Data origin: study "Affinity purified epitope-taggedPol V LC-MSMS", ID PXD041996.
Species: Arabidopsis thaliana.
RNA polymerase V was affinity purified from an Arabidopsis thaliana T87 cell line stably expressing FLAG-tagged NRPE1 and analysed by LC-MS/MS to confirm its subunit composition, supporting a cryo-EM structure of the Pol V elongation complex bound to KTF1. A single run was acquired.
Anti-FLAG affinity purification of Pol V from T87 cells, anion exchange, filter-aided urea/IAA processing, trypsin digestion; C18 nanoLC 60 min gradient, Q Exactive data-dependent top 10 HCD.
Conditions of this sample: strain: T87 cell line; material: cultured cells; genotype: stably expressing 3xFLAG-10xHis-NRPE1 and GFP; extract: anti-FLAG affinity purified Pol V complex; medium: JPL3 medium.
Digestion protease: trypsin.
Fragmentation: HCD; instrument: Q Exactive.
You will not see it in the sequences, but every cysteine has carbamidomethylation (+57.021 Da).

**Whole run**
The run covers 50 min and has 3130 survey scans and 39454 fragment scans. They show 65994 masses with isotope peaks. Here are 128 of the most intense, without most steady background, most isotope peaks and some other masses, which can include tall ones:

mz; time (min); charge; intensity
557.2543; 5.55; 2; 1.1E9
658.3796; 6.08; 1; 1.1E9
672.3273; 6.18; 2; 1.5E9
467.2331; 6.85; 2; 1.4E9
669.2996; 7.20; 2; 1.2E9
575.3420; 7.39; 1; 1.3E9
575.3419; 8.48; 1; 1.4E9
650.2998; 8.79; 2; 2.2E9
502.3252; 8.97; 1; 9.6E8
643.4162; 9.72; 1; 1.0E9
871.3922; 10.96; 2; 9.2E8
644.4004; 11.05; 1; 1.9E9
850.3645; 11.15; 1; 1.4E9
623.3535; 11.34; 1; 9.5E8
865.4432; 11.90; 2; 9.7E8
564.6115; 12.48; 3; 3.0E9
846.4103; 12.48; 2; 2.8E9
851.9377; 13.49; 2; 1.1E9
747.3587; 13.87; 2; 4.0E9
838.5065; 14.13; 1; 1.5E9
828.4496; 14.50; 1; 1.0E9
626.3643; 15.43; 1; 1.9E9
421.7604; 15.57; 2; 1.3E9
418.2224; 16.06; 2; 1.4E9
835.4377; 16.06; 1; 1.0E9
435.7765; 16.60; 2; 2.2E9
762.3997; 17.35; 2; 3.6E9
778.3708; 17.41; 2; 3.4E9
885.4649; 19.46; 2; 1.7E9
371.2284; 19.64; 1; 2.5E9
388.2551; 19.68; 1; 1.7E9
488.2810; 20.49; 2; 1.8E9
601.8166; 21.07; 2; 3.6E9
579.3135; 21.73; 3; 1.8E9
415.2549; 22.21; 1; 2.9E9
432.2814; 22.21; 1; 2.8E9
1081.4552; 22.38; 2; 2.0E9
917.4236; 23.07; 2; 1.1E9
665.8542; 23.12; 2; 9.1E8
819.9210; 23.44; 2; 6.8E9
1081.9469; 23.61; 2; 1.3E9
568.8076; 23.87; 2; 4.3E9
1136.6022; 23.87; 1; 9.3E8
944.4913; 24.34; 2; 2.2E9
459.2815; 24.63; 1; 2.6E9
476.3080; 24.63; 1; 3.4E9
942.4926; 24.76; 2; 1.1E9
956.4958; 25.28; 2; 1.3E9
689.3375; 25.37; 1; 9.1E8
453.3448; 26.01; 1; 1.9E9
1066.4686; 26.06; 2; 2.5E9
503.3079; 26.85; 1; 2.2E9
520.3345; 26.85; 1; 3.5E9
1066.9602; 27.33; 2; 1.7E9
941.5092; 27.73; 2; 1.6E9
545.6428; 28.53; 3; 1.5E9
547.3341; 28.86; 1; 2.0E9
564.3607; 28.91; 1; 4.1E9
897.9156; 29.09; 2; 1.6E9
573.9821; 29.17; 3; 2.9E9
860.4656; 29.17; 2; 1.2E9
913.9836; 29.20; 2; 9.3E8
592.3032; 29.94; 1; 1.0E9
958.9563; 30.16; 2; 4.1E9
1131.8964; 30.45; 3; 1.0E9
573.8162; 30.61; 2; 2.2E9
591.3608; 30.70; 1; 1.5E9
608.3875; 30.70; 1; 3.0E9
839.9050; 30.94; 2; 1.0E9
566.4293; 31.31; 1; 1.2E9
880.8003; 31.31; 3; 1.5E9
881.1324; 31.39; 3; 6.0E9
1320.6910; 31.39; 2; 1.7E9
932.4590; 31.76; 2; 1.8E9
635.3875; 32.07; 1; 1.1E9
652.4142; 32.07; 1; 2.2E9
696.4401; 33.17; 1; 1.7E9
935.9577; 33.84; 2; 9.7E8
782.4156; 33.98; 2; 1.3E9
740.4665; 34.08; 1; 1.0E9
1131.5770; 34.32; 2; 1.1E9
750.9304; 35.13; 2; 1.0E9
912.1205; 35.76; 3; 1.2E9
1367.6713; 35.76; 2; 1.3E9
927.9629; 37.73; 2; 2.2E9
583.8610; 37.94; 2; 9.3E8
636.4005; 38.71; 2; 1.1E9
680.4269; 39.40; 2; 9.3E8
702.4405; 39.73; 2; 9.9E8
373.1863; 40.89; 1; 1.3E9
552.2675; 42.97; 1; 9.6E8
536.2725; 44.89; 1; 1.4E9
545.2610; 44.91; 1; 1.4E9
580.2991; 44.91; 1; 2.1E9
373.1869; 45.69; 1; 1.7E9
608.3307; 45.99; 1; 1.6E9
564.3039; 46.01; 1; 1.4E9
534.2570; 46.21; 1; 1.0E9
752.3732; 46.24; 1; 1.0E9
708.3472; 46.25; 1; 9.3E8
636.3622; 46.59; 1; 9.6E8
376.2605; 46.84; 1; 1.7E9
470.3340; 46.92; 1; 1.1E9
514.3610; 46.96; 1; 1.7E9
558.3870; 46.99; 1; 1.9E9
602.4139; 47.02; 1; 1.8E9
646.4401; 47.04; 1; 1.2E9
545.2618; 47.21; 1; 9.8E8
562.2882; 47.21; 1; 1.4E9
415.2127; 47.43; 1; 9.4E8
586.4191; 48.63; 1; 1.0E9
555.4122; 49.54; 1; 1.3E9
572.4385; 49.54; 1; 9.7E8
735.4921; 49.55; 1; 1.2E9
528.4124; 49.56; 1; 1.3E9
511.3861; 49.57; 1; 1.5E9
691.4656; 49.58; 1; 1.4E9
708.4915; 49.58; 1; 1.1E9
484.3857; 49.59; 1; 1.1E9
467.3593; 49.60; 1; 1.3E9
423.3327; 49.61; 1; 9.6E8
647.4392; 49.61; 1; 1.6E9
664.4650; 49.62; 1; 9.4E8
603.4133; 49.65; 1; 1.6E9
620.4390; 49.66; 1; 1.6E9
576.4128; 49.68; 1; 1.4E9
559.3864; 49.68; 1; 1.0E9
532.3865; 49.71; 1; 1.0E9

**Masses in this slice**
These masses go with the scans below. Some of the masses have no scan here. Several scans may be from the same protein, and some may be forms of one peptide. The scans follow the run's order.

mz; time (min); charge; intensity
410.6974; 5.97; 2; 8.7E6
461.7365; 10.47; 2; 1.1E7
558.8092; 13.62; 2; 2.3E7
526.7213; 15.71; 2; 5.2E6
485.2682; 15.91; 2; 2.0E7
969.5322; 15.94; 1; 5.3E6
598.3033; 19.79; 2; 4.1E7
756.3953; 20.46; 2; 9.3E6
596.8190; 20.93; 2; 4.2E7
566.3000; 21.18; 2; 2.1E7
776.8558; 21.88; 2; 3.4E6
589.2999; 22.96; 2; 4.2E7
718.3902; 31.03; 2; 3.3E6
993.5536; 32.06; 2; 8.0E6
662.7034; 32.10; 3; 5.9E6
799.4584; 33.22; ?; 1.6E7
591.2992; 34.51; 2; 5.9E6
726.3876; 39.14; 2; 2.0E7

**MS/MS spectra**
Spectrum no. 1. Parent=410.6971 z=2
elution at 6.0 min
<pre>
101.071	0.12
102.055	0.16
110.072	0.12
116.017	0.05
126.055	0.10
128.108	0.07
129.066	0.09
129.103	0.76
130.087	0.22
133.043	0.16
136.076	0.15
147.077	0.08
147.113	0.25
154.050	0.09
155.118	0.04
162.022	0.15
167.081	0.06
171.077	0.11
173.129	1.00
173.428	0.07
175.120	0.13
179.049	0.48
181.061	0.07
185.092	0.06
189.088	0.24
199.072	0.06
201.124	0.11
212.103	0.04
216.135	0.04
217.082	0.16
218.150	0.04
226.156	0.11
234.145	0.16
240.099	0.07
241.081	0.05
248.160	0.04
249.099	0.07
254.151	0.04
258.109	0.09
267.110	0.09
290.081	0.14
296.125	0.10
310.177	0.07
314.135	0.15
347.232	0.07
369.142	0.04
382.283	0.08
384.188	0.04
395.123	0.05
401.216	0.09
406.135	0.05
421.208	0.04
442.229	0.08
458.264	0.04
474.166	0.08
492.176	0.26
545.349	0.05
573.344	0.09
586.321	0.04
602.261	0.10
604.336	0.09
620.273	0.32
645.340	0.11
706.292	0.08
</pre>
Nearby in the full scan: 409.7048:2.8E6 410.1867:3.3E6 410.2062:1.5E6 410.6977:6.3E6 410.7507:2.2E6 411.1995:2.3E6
Peak identities: nothing assigned
Peptide candidates: no peptide assigned

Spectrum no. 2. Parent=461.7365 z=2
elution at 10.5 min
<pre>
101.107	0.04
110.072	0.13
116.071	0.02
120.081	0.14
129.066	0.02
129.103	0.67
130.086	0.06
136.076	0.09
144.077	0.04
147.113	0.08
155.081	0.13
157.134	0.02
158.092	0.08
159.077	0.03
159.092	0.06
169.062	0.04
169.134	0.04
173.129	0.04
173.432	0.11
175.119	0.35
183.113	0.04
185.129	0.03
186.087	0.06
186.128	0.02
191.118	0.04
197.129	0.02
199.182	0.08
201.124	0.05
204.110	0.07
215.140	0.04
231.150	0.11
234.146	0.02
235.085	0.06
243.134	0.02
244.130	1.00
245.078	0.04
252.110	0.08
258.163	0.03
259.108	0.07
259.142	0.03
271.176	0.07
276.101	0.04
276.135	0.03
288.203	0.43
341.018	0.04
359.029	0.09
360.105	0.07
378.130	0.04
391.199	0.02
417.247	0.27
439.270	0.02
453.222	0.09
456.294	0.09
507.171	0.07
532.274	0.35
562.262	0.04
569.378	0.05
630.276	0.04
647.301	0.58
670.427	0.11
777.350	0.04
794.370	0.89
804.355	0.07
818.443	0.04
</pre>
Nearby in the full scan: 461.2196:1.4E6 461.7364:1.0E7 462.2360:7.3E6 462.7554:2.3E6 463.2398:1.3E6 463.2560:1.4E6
Peak identities: 175.119: y1 +R, 288.203: y2 +I, 417.247: y3 +E, 532.274: y4 +D, 647.301: y5 +D, 794.370: y6 +F, 391.199: b3 +KFD, 158.092: y1-NH3, 271.176: y2-NH3, 630.276: y5-NH3, 777.350: y6-NH3, 258.163: b2-H2O, 259.142: b2-NH3, 101.107: a1, 453.222: p-NH3++, 215.140: EI-CO internal, 243.134: EI internal, 245.078: DE internal, 360.105: DDE internal, 378.130: FDD internal, 507.171: FDDE internal, 120.081: imm(F)
Peptide candidates:
* KFDDEIR [firm]
Protein: ATP synthase subunit d, mitochondrial (At3g52300, Q9FT52)

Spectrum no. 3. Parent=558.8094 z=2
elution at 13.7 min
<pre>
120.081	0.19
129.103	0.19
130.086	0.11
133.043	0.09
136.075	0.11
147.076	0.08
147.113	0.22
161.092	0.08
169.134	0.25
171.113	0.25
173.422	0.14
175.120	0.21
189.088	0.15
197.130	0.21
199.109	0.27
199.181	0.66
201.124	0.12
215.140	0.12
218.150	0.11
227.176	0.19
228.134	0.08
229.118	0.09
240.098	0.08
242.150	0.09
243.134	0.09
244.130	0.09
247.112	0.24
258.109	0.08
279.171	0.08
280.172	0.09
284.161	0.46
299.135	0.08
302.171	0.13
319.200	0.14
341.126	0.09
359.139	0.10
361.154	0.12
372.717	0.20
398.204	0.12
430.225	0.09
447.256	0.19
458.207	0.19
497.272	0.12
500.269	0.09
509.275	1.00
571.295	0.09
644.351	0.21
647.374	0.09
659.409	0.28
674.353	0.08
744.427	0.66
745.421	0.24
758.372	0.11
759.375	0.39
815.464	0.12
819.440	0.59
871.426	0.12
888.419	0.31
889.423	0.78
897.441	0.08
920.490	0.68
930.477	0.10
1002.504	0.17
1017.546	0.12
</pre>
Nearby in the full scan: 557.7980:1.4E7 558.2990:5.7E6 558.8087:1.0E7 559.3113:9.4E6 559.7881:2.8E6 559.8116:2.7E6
Peak identities: 147.113: y1 +K, 218.150: y2 +A, 319.200: y3 +T, 447.256: y4 +Q, 659.409: y6 +VI, 819.440: y7 +C, 920.490: y8 +T, 1017.546: y9 +P, 509.275: y9++, 197.130: b2 +VP, 458.207: b4 +TC, 129.103: y1-H2O, 130.086: y1-NH3, 201.124: y2-NH3, 302.171: y3-NH3, 500.269: y9-H2O++, 169.134: a2, 341.126: PTC-H2O internal, 359.139: PTC internal, 361.154: TCV internal, 571.295: PTCVI internal, 133.043: imm(C(cam))
Peptide candidates:
* VPTCVIQTAK [firm]
Protein: Strigolactone esterase D14 (D14, Q9SQR3)

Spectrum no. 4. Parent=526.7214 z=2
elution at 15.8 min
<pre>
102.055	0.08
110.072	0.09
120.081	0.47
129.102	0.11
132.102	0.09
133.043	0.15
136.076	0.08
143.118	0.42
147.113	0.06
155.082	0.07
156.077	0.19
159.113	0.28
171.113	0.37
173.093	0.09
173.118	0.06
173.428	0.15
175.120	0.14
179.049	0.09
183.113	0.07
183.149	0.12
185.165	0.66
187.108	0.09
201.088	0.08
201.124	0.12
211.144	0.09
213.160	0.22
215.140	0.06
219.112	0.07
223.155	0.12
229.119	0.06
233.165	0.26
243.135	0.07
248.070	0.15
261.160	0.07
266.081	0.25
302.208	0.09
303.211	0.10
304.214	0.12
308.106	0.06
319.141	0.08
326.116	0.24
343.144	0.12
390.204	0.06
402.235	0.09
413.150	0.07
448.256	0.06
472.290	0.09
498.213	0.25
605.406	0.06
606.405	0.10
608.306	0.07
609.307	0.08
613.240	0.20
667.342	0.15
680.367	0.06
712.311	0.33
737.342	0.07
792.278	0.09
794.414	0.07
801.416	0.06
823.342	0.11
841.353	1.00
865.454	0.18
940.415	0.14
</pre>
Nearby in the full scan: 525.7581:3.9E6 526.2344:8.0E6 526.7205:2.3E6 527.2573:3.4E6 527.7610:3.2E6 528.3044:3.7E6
Peak identities: nothing assigned
Peptide candidates: no peptide assigned

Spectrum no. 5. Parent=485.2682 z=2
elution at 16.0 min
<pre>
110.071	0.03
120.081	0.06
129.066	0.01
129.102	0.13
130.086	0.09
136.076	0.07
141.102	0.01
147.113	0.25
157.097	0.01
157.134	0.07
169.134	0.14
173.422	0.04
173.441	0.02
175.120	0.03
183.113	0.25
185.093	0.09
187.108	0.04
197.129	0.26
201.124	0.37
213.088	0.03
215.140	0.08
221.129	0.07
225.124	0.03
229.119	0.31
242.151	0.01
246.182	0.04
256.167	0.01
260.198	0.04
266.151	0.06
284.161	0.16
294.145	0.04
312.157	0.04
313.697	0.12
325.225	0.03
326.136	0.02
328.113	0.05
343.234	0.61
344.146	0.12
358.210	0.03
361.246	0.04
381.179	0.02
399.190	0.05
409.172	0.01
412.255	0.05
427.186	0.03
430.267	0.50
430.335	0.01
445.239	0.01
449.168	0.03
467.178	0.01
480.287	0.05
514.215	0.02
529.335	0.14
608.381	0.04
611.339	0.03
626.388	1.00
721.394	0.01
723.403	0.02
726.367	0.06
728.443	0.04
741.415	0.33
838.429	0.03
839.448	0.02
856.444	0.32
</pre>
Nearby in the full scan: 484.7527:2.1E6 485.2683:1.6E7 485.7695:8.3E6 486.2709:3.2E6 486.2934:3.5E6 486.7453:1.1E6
Peak identities: 147.113: y1 +K, 246.182: y2 +V, 343.234: y3 +P, 430.267: y4 +S, 529.335: y5 +V, 626.388: y6 +P, 313.697: y6++, 741.415: y7 +D, 856.444: y8 +D, 229.119: b2 +LD, 344.146: b3 +D, 129.102: y1-H2O, 130.086: y1-NH3, 325.225: y3-H2O, 412.255: y4-H2O, 256.167: y5-H2O++, 608.381: y6-H2O, 723.403: y7-H2O, 838.429: y8-H2O, 326.136: b3-H2O, 201.124: a2, 157.097: SP-CO internal, 169.134: PV-CO internal, 185.093: SP internal, 187.108: VS internal, 197.129: PV internal, 213.088: DP internal, 266.151: PVS-H2O internal, 284.161: PVS internal, 312.157: DPV internal, 328.113: DDP internal, 399.190: DPVS internal, 427.186: DDPV internal
Peptide candidates:
* LDDPVSPVK [firm]
Protein: Guanine nucleotide-binding protein-like NSN1 (NSN1, Q9M8Z5)

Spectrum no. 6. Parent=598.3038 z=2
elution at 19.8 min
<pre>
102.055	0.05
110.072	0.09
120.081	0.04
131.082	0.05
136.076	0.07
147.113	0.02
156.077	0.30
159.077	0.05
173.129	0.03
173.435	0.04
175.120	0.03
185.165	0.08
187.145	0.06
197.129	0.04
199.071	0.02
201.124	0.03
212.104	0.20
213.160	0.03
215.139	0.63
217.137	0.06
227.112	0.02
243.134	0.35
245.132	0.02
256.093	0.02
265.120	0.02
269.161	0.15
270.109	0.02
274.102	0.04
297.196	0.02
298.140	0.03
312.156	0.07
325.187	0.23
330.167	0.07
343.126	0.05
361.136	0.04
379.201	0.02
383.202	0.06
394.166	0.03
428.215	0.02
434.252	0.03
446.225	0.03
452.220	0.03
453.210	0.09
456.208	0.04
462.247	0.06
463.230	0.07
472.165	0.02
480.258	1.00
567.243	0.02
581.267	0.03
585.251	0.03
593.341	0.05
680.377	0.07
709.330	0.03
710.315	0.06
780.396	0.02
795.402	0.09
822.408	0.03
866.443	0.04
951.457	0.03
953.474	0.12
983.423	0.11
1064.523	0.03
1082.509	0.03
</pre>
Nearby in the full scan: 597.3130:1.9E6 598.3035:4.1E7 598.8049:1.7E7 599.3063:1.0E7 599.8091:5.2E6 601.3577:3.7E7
Peak identities: 156.077: y1 +H, 269.161: y2 +L, 383.202: y3 +N, 480.258: y4 +P, 593.341: y5 +I, 680.377: y6 +S, 795.402: y7 +D, 866.443: y8 +A, 953.474: y9 +S, 1082.509: y10 +E, 243.134: b2 +IE, 330.167: b3 +S, 462.247: y4-H2O, 463.230: y4-NH3, 312.156: b3-H2O, 585.251: b6-H2O, 215.139: a2, 131.082: SA-CO internal, 159.077: SA internal, 173.129: SI-CO internal, 201.124: SI internal, 212.104: PN internal, 256.093: SAD-H2O internal, 274.102: SAD internal, 325.187: IPN internal, 361.136: SADS internal, 102.055: imm(E), 110.072: imm(H)
Peptide candidates:
* IESADSIPNLH [firm]
Protein: Plastidial pyruvate kinase 2 (PKP2, Q9FLW9)

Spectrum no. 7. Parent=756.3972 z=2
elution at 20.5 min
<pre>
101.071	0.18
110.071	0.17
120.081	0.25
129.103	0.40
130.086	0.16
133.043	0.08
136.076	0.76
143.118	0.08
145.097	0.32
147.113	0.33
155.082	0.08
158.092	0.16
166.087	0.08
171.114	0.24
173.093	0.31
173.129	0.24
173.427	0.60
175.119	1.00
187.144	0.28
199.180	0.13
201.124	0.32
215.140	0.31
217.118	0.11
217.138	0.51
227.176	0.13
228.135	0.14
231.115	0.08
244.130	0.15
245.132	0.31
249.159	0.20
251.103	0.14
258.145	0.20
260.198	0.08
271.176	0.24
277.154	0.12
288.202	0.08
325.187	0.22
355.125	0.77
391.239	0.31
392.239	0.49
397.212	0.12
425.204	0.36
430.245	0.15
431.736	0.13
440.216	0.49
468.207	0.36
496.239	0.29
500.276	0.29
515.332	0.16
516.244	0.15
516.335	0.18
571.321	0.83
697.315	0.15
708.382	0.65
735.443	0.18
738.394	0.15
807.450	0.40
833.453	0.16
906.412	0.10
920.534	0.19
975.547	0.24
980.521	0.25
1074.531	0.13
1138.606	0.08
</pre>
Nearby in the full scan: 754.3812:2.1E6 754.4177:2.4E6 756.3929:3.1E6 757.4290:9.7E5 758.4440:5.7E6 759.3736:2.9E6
Peak identities: 175.119: y1 +R, 571.321: y5, 708.382: y6 +H, 807.450: y7 +V, 920.534: y8 +I, 1138.606: y10 +SM, 245.132: b2 +ML, 158.092: y1-NH3, 217.138: a2, 397.212: PTPT internal, 110.071: imm(H)
Peptide candidates:
* MLESMIVHPTPTR [good]
Protein: Plastidial pyruvate kinase 2 (PKP2, Q9FLW9)

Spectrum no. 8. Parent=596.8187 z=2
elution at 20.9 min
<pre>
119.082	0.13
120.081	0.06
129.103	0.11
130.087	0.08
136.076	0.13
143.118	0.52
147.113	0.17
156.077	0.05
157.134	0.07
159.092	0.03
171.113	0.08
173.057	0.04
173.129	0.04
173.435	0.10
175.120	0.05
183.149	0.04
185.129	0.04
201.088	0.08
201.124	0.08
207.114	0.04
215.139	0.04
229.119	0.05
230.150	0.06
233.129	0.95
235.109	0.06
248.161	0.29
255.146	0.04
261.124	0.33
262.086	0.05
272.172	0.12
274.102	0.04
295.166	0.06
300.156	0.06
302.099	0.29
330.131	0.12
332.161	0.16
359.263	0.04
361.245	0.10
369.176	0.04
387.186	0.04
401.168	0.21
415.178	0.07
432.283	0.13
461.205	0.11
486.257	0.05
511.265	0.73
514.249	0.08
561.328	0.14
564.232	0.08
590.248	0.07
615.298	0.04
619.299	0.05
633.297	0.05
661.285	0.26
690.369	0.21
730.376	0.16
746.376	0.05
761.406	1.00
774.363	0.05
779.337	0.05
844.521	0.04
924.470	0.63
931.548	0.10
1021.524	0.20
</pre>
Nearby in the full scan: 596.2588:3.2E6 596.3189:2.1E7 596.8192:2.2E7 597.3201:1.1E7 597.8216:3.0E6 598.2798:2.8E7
Peak identities: 147.113: y1 +K, 248.161: y2 +T, 361.245: y3 +I, 432.283: y4 +A, 561.328: y5 +E, 690.369: y6 +E, 761.406: y7 +A, 924.470: y8 +Y, 1021.524: y9 +P, 511.265: y9++, 171.113: b2 +GL, 129.103: y1-H2O, 130.087: y1-NH3, 230.150: y2-H2O, 143.118: a2, 157.134: AI-CO internal, 185.129: AI internal, 201.088: AE internal, 207.114: YA-CO internal, 215.139: IT internal, 233.129: PY-CO internal, 235.109: YA internal, 261.124: PY internal, 330.131: AEE internal, 332.161: PYA internal, 401.168: AEEA internal, 461.205: PYAE internal, 590.248: PYAEE internal, 661.285: PYAEEA internal, 136.076: imm(Y)
Peptide candidates:
* GLPYAEEAITK via the M+1 peak [good]
Protein: ATP sulfurylase 4, chloroplastic (APS4, Q9S7D8)

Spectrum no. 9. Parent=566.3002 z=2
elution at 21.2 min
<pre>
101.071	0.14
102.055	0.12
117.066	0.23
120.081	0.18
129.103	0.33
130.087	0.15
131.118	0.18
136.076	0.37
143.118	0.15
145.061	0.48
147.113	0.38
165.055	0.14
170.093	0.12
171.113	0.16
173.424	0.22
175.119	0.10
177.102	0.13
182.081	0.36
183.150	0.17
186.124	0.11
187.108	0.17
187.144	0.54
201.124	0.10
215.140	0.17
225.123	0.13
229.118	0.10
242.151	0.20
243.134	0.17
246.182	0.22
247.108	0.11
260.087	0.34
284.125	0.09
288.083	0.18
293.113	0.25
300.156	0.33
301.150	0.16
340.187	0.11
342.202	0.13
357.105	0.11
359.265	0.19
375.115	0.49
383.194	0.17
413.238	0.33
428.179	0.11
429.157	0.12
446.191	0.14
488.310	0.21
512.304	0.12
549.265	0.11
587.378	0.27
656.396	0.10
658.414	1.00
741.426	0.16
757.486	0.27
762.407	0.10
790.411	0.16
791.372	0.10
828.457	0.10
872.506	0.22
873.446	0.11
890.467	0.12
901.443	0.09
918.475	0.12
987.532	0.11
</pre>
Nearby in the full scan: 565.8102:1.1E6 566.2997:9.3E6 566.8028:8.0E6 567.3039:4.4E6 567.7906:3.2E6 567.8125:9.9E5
Peak identities: 147.113: y1 +K, 246.182: y2 +V, 359.265: y3 +L, 488.310: y4 +E, 587.378: y5 +V, 658.414: y6 +A, 757.486: y7 +V, 872.506: y8 +D, 987.532: y9 +D, 145.061: b2 +SG, 260.087: b3 +D, 375.115: b4 +D, 129.103: y1-H2O, 130.087: y1-NH3, 357.105: b4-H2O, 117.066: a2, 288.083: GDD internal, 300.156: AVE internal, 342.202: VEL internal, 413.238: AVEL internal, 102.055: imm(E)
Peptide candidates:
* SGDDVAVELVK [firm]
Protein: hypothetical protein (AXX17_At3g09720, A0A384KII4)

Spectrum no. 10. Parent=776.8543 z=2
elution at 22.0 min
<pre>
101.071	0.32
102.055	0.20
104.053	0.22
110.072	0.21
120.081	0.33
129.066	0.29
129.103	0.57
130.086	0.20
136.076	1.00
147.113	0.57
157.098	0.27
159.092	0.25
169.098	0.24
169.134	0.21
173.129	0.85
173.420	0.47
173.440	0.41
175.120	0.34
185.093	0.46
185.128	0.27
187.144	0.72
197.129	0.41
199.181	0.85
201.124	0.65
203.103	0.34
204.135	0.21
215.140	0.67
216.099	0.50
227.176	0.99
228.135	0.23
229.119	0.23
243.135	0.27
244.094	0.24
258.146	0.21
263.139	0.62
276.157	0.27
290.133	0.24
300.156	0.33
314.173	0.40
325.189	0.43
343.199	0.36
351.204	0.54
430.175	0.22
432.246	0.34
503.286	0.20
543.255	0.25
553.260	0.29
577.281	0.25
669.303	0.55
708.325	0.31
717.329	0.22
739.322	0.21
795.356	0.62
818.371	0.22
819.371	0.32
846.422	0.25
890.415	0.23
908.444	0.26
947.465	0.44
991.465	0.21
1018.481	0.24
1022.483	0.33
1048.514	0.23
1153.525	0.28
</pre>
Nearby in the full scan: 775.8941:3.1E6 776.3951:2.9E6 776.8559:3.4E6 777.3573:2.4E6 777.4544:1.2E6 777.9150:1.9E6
Peak identities: 147.113: y1 +K, 276.157: y2 +E, 577.281: y5 +SDV, 708.325: y6 +M, 795.356: y7 +S, 908.444: y8 +L, 1022.483: y9 +N, 1153.525: y10 +M, 669.303: y12++ +PS, 216.099: b2 +TN, 129.103: y1-H2O, 130.086: y1-NH3, 258.146: y2-H2O, 717.329: y13-H2O++, 430.175: NPSM internal, 102.055: imm(E), 104.053: imm(M)
Peptide candidates:
* TNPSMNLSMSDVEK [firm]
Protein: Actin-related protein 7 (ARP7, Q8L4Y5)

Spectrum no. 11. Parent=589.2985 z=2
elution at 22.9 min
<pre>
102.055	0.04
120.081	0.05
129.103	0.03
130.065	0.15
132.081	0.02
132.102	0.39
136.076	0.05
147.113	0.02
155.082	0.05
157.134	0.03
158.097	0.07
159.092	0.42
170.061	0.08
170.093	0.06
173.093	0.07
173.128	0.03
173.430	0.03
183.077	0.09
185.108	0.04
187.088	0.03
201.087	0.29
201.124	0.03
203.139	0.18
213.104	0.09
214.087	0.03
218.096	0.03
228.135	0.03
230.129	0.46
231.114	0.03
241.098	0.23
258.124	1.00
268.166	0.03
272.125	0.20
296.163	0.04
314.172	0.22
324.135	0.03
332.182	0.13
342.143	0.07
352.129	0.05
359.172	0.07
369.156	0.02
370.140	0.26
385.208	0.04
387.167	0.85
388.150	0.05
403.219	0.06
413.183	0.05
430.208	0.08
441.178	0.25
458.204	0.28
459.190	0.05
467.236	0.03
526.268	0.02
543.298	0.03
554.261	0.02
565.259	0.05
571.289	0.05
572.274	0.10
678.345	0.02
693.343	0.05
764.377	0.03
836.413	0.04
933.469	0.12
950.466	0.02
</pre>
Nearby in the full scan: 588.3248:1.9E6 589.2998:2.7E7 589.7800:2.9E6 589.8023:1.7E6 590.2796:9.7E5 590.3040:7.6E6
Peak identities: 147.113: y1 +K, 693.343: y7, 764.377: y8 +A, 950.466: y9 +W, 228.135: b2 +LN, 572.274: b5 +WAS, 129.103: y1-H2O, 467.236: b4-H2O, 554.261: b5-H2O, 159.092: imm(W)
Peptide candidates:
* LNWASLSSGDK [good]
Protein: Polyadenylate-binding protein RBP45B (RBP45B, Q9SAB3)

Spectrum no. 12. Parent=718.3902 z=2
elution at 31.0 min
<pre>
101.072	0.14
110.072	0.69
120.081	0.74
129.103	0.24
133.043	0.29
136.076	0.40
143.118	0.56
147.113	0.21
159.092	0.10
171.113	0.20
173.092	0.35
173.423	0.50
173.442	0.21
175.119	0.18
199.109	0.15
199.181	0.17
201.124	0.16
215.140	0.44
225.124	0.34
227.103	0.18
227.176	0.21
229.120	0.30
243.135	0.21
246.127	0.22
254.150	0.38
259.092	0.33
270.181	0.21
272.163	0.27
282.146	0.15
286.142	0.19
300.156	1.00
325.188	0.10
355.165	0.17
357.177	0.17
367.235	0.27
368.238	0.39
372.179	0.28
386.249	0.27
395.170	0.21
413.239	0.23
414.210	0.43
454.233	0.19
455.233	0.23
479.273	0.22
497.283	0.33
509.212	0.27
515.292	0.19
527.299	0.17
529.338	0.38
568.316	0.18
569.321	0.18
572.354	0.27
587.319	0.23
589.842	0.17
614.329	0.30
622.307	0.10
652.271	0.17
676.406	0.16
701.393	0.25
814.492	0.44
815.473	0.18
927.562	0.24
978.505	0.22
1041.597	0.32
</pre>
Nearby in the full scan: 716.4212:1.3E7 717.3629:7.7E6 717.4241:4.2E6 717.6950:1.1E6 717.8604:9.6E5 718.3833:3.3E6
Peak identities: 175.119: y1 +R, 572.354: y5, 701.393: y6 +E, 814.492: y7 +L, 927.562: y8 +I, 1041.597: y9 +N, 589.842: y10++ +H, 395.170: b3 +[+42.0106]-SQH, 509.212: b4 +N, 101.072: imm(Q), 110.072: imm(H)
Peptide candidates:
* [+42.0106]-SQHNILEALNVR [firm]
Protein: Strigolactone esterase D14 (D14, Q9SQR3)

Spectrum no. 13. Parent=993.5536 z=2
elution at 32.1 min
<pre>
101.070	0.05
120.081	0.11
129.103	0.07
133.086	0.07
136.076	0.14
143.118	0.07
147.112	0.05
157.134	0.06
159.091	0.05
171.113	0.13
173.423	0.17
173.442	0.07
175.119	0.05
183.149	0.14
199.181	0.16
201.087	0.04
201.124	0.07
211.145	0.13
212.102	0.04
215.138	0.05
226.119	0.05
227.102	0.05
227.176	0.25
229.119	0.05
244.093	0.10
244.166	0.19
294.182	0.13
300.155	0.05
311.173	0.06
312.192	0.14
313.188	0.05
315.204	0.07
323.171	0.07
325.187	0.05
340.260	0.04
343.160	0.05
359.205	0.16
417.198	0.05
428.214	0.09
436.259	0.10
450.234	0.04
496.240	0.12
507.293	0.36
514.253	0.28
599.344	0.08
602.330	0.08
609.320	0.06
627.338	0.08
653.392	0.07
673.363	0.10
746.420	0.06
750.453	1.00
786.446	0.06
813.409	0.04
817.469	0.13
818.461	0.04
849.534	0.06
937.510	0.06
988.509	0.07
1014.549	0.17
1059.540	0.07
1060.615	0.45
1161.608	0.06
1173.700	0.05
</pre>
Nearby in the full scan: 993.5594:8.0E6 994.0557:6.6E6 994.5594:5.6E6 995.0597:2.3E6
Peak identities: 147.112: y1 +K, 244.166: y2 +P, 315.204: y3 +A, 653.392: y6 +PQL, 750.453: y7 +P, 1060.615: y10 +PNV, 1173.700: y11 +L, 171.113: b2 +VA, 300.155: b3 +E, 129.103: y1-H2O, 786.446: y15-H2O++, 143.118: a2, 294.182: VPP internal, 311.173: PNV internal, 312.192: PLT internal, 313.188: QLA internal, 323.171: PPQ internal, 325.187: LPN internal, 417.198: LTSD internal, 436.259: PPQL internal, 507.293: PPQLA internal, 514.253: PLTSD internal, 627.338: PLTSDL internal, 101.070: imm(Q)
Peptide candidates:
* VAEPLTSDLPNVPPQLAPK [firm]
Protein: Probable mitochondrial-processing peptidase subunit alpha-1, mitochondrial (MPPalpha1, Q9ZU25)

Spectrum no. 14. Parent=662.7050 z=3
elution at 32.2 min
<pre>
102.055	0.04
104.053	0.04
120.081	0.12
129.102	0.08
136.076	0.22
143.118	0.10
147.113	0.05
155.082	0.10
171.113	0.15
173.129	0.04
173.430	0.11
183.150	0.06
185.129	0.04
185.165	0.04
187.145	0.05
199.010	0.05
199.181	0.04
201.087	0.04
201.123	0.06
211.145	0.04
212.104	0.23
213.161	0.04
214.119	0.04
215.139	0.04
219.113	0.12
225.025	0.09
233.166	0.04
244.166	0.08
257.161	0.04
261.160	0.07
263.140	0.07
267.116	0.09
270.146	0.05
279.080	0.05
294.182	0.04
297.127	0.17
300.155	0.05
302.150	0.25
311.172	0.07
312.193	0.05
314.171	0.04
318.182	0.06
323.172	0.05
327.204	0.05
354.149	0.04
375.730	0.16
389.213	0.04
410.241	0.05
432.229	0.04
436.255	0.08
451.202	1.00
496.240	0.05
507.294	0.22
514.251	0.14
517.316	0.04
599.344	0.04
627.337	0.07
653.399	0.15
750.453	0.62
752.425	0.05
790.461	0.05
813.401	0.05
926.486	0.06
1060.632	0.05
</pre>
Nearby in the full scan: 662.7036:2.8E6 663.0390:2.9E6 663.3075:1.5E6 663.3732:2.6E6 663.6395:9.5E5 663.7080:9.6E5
The same neutral mass as scan 13, in a different charge state and at about the same time. The peaks in common include scan 13's b2, b3, y1, y2, y6 and y7.
Peak identities: 147.113: y1 +K, 244.166: y2 +P, 653.399: y6, 327.204: y6++, 750.453: y7 +P, 375.730: y7++, 171.113: b2 +VA, 300.155: b3 +E, 813.401: b8, 926.486: b9 +L, 129.102: y1-H2O, 143.118: a2, 294.182: VPP internal, 311.172: PNV internal, 312.193: PLT internal, 323.172: PPQ internal, 410.241: PQLA internal, 436.255: PPQL internal, 507.294: PPQLA internal, 514.251: PLTSD internal, 627.337: PLTSDL internal, 102.055: imm(E)
Peptide candidates:
* VAEPLTSDLPNVPPQLAPK [good]
Protein: Probable mitochondrial-processing peptidase subunit alpha-1, mitochondrial (MPPalpha1, Q9ZU25)

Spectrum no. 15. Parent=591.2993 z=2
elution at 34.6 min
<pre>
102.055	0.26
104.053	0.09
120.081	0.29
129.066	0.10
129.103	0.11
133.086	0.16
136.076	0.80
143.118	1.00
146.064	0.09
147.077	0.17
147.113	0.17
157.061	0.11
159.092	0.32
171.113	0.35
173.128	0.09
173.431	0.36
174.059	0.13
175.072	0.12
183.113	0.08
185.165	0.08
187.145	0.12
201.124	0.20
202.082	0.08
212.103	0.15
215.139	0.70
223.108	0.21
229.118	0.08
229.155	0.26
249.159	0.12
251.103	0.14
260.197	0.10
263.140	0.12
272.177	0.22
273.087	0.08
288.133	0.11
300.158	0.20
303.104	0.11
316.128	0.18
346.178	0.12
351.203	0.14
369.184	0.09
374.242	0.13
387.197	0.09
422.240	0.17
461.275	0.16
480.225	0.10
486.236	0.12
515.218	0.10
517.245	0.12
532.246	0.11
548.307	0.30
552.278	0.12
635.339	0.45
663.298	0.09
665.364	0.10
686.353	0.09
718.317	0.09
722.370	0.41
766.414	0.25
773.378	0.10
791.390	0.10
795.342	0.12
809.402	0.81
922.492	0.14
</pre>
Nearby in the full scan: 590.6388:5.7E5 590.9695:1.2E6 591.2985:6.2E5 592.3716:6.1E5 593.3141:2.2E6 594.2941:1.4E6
Peak identities: 147.113: y1 +K, 351.203: y3 +GF, 552.278: y5 +NS, 665.364: y6 +L, 766.414: y7 +T, 174.059: b1 +[+42.0106]-M, 303.104: b2 +E, 129.103: y1-H2O, 146.064: a1, 102.055: imm(E), 104.053: imm(M), 120.081: imm(F)
Peptide candidates:
* [+42.0106]-MEITLNSGFK [good]
Protein: Putative NADPH dependent mannose 6-phosphate reductase (Q8LBG6)

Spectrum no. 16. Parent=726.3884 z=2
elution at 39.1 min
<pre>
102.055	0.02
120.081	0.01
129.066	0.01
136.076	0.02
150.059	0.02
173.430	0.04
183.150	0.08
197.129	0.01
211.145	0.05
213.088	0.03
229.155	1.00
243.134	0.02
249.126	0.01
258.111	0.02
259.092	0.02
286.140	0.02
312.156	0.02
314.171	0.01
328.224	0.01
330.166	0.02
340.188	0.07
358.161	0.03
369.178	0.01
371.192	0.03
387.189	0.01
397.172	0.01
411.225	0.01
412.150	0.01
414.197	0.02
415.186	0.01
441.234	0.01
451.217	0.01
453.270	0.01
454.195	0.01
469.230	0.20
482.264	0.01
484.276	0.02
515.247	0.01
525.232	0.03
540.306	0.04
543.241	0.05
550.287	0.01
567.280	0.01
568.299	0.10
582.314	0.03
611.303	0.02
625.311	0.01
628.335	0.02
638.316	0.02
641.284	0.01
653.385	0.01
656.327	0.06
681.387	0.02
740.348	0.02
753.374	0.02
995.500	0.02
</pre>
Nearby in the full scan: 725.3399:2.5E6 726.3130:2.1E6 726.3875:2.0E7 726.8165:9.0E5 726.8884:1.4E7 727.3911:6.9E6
Peak identities: 229.155: y2 +PI, 328.224: y3 +V, 286.140: b3 +GDL, 414.197: b5 +GA, 543.241: b6 +E, 656.327: b7 +L, 753.374: b8 +P, 995.500: b10 +IE, 211.145: y2-H2O, 568.299: y5-H2O, 681.387: y6-H2O, 525.232: b6-H2O, 638.316: b7-H2O, 515.247: a6, 628.335: a7, 129.066: GA internal, 197.129: VP internal, 243.134: EL internal, 258.111: GAE internal, 259.092: EE internal, 314.171: AEL internal, 340.188: ELP internal, 358.161: EEV internal, 371.192: LGAE internal, 411.225: AELP internal, 453.270: ELPI internal, 469.230: PIEE internal, 102.055: imm(E)
Peptide candidates:
* GDLGAELPIEEVPI [firm]
Protein: Plastidial pyruvate kinase 2 (PKP2, Q9FLW9) (or a close relative)

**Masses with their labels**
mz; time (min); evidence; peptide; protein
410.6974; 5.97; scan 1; no label; -
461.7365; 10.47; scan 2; KFDDEIR; At3g52300
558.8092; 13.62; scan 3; VPTCVIQTAK; D14
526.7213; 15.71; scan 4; no label; -
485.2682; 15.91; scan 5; LDDPVSPVK; NSN1
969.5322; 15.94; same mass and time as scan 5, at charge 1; LDDPVSPVK; NSN1
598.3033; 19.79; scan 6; IESADSIPNLH; PKP2
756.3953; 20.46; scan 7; MLESMIVHPTPTR; PKP2
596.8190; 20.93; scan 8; GLPYAEEAITK via the M+1 peak; APS4
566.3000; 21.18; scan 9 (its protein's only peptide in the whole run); SGDDVAVELVK; hypothetical protein (A0A384KII4) (rests on one peptide)
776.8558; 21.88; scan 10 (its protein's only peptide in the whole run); TNPSMNLSMSDVEK; ARP7 (rests on one peptide)
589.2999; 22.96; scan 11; LNWASLSSGDK; RBP45B
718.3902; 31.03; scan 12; [+42.0106]-SQHNILEALNVR; D14
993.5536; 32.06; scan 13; VAEPLTSDLPNVPPQLAPK; MPPalpha1
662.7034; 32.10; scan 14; VAEPLTSDLPNVPPQLAPK; MPPalpha1
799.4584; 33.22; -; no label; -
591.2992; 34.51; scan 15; [+42.0106]-MEITLNSGFK; Putative NADPH dependent mannose 6-phosphate reductase (Q8LBG6)
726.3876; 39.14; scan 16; GDLGAELPIEEVPI; PKP2 (or a close relative)

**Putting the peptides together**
- Scans 3 and 12: 2 peptides of Strigolactone esterase D14 (D14, Q9SQR3). These scans cover residues 2-13 and 208-217 of its 267 residues.
- Scans 6, 7 and 16: 3 peptides of Plastidial pyruvate kinase 2 (PKP2, Q9FLW9). These scans cover residues 326-336, 350-363 and 385-397 of its 579 residues. 1 of the peptides could also come from a close relative.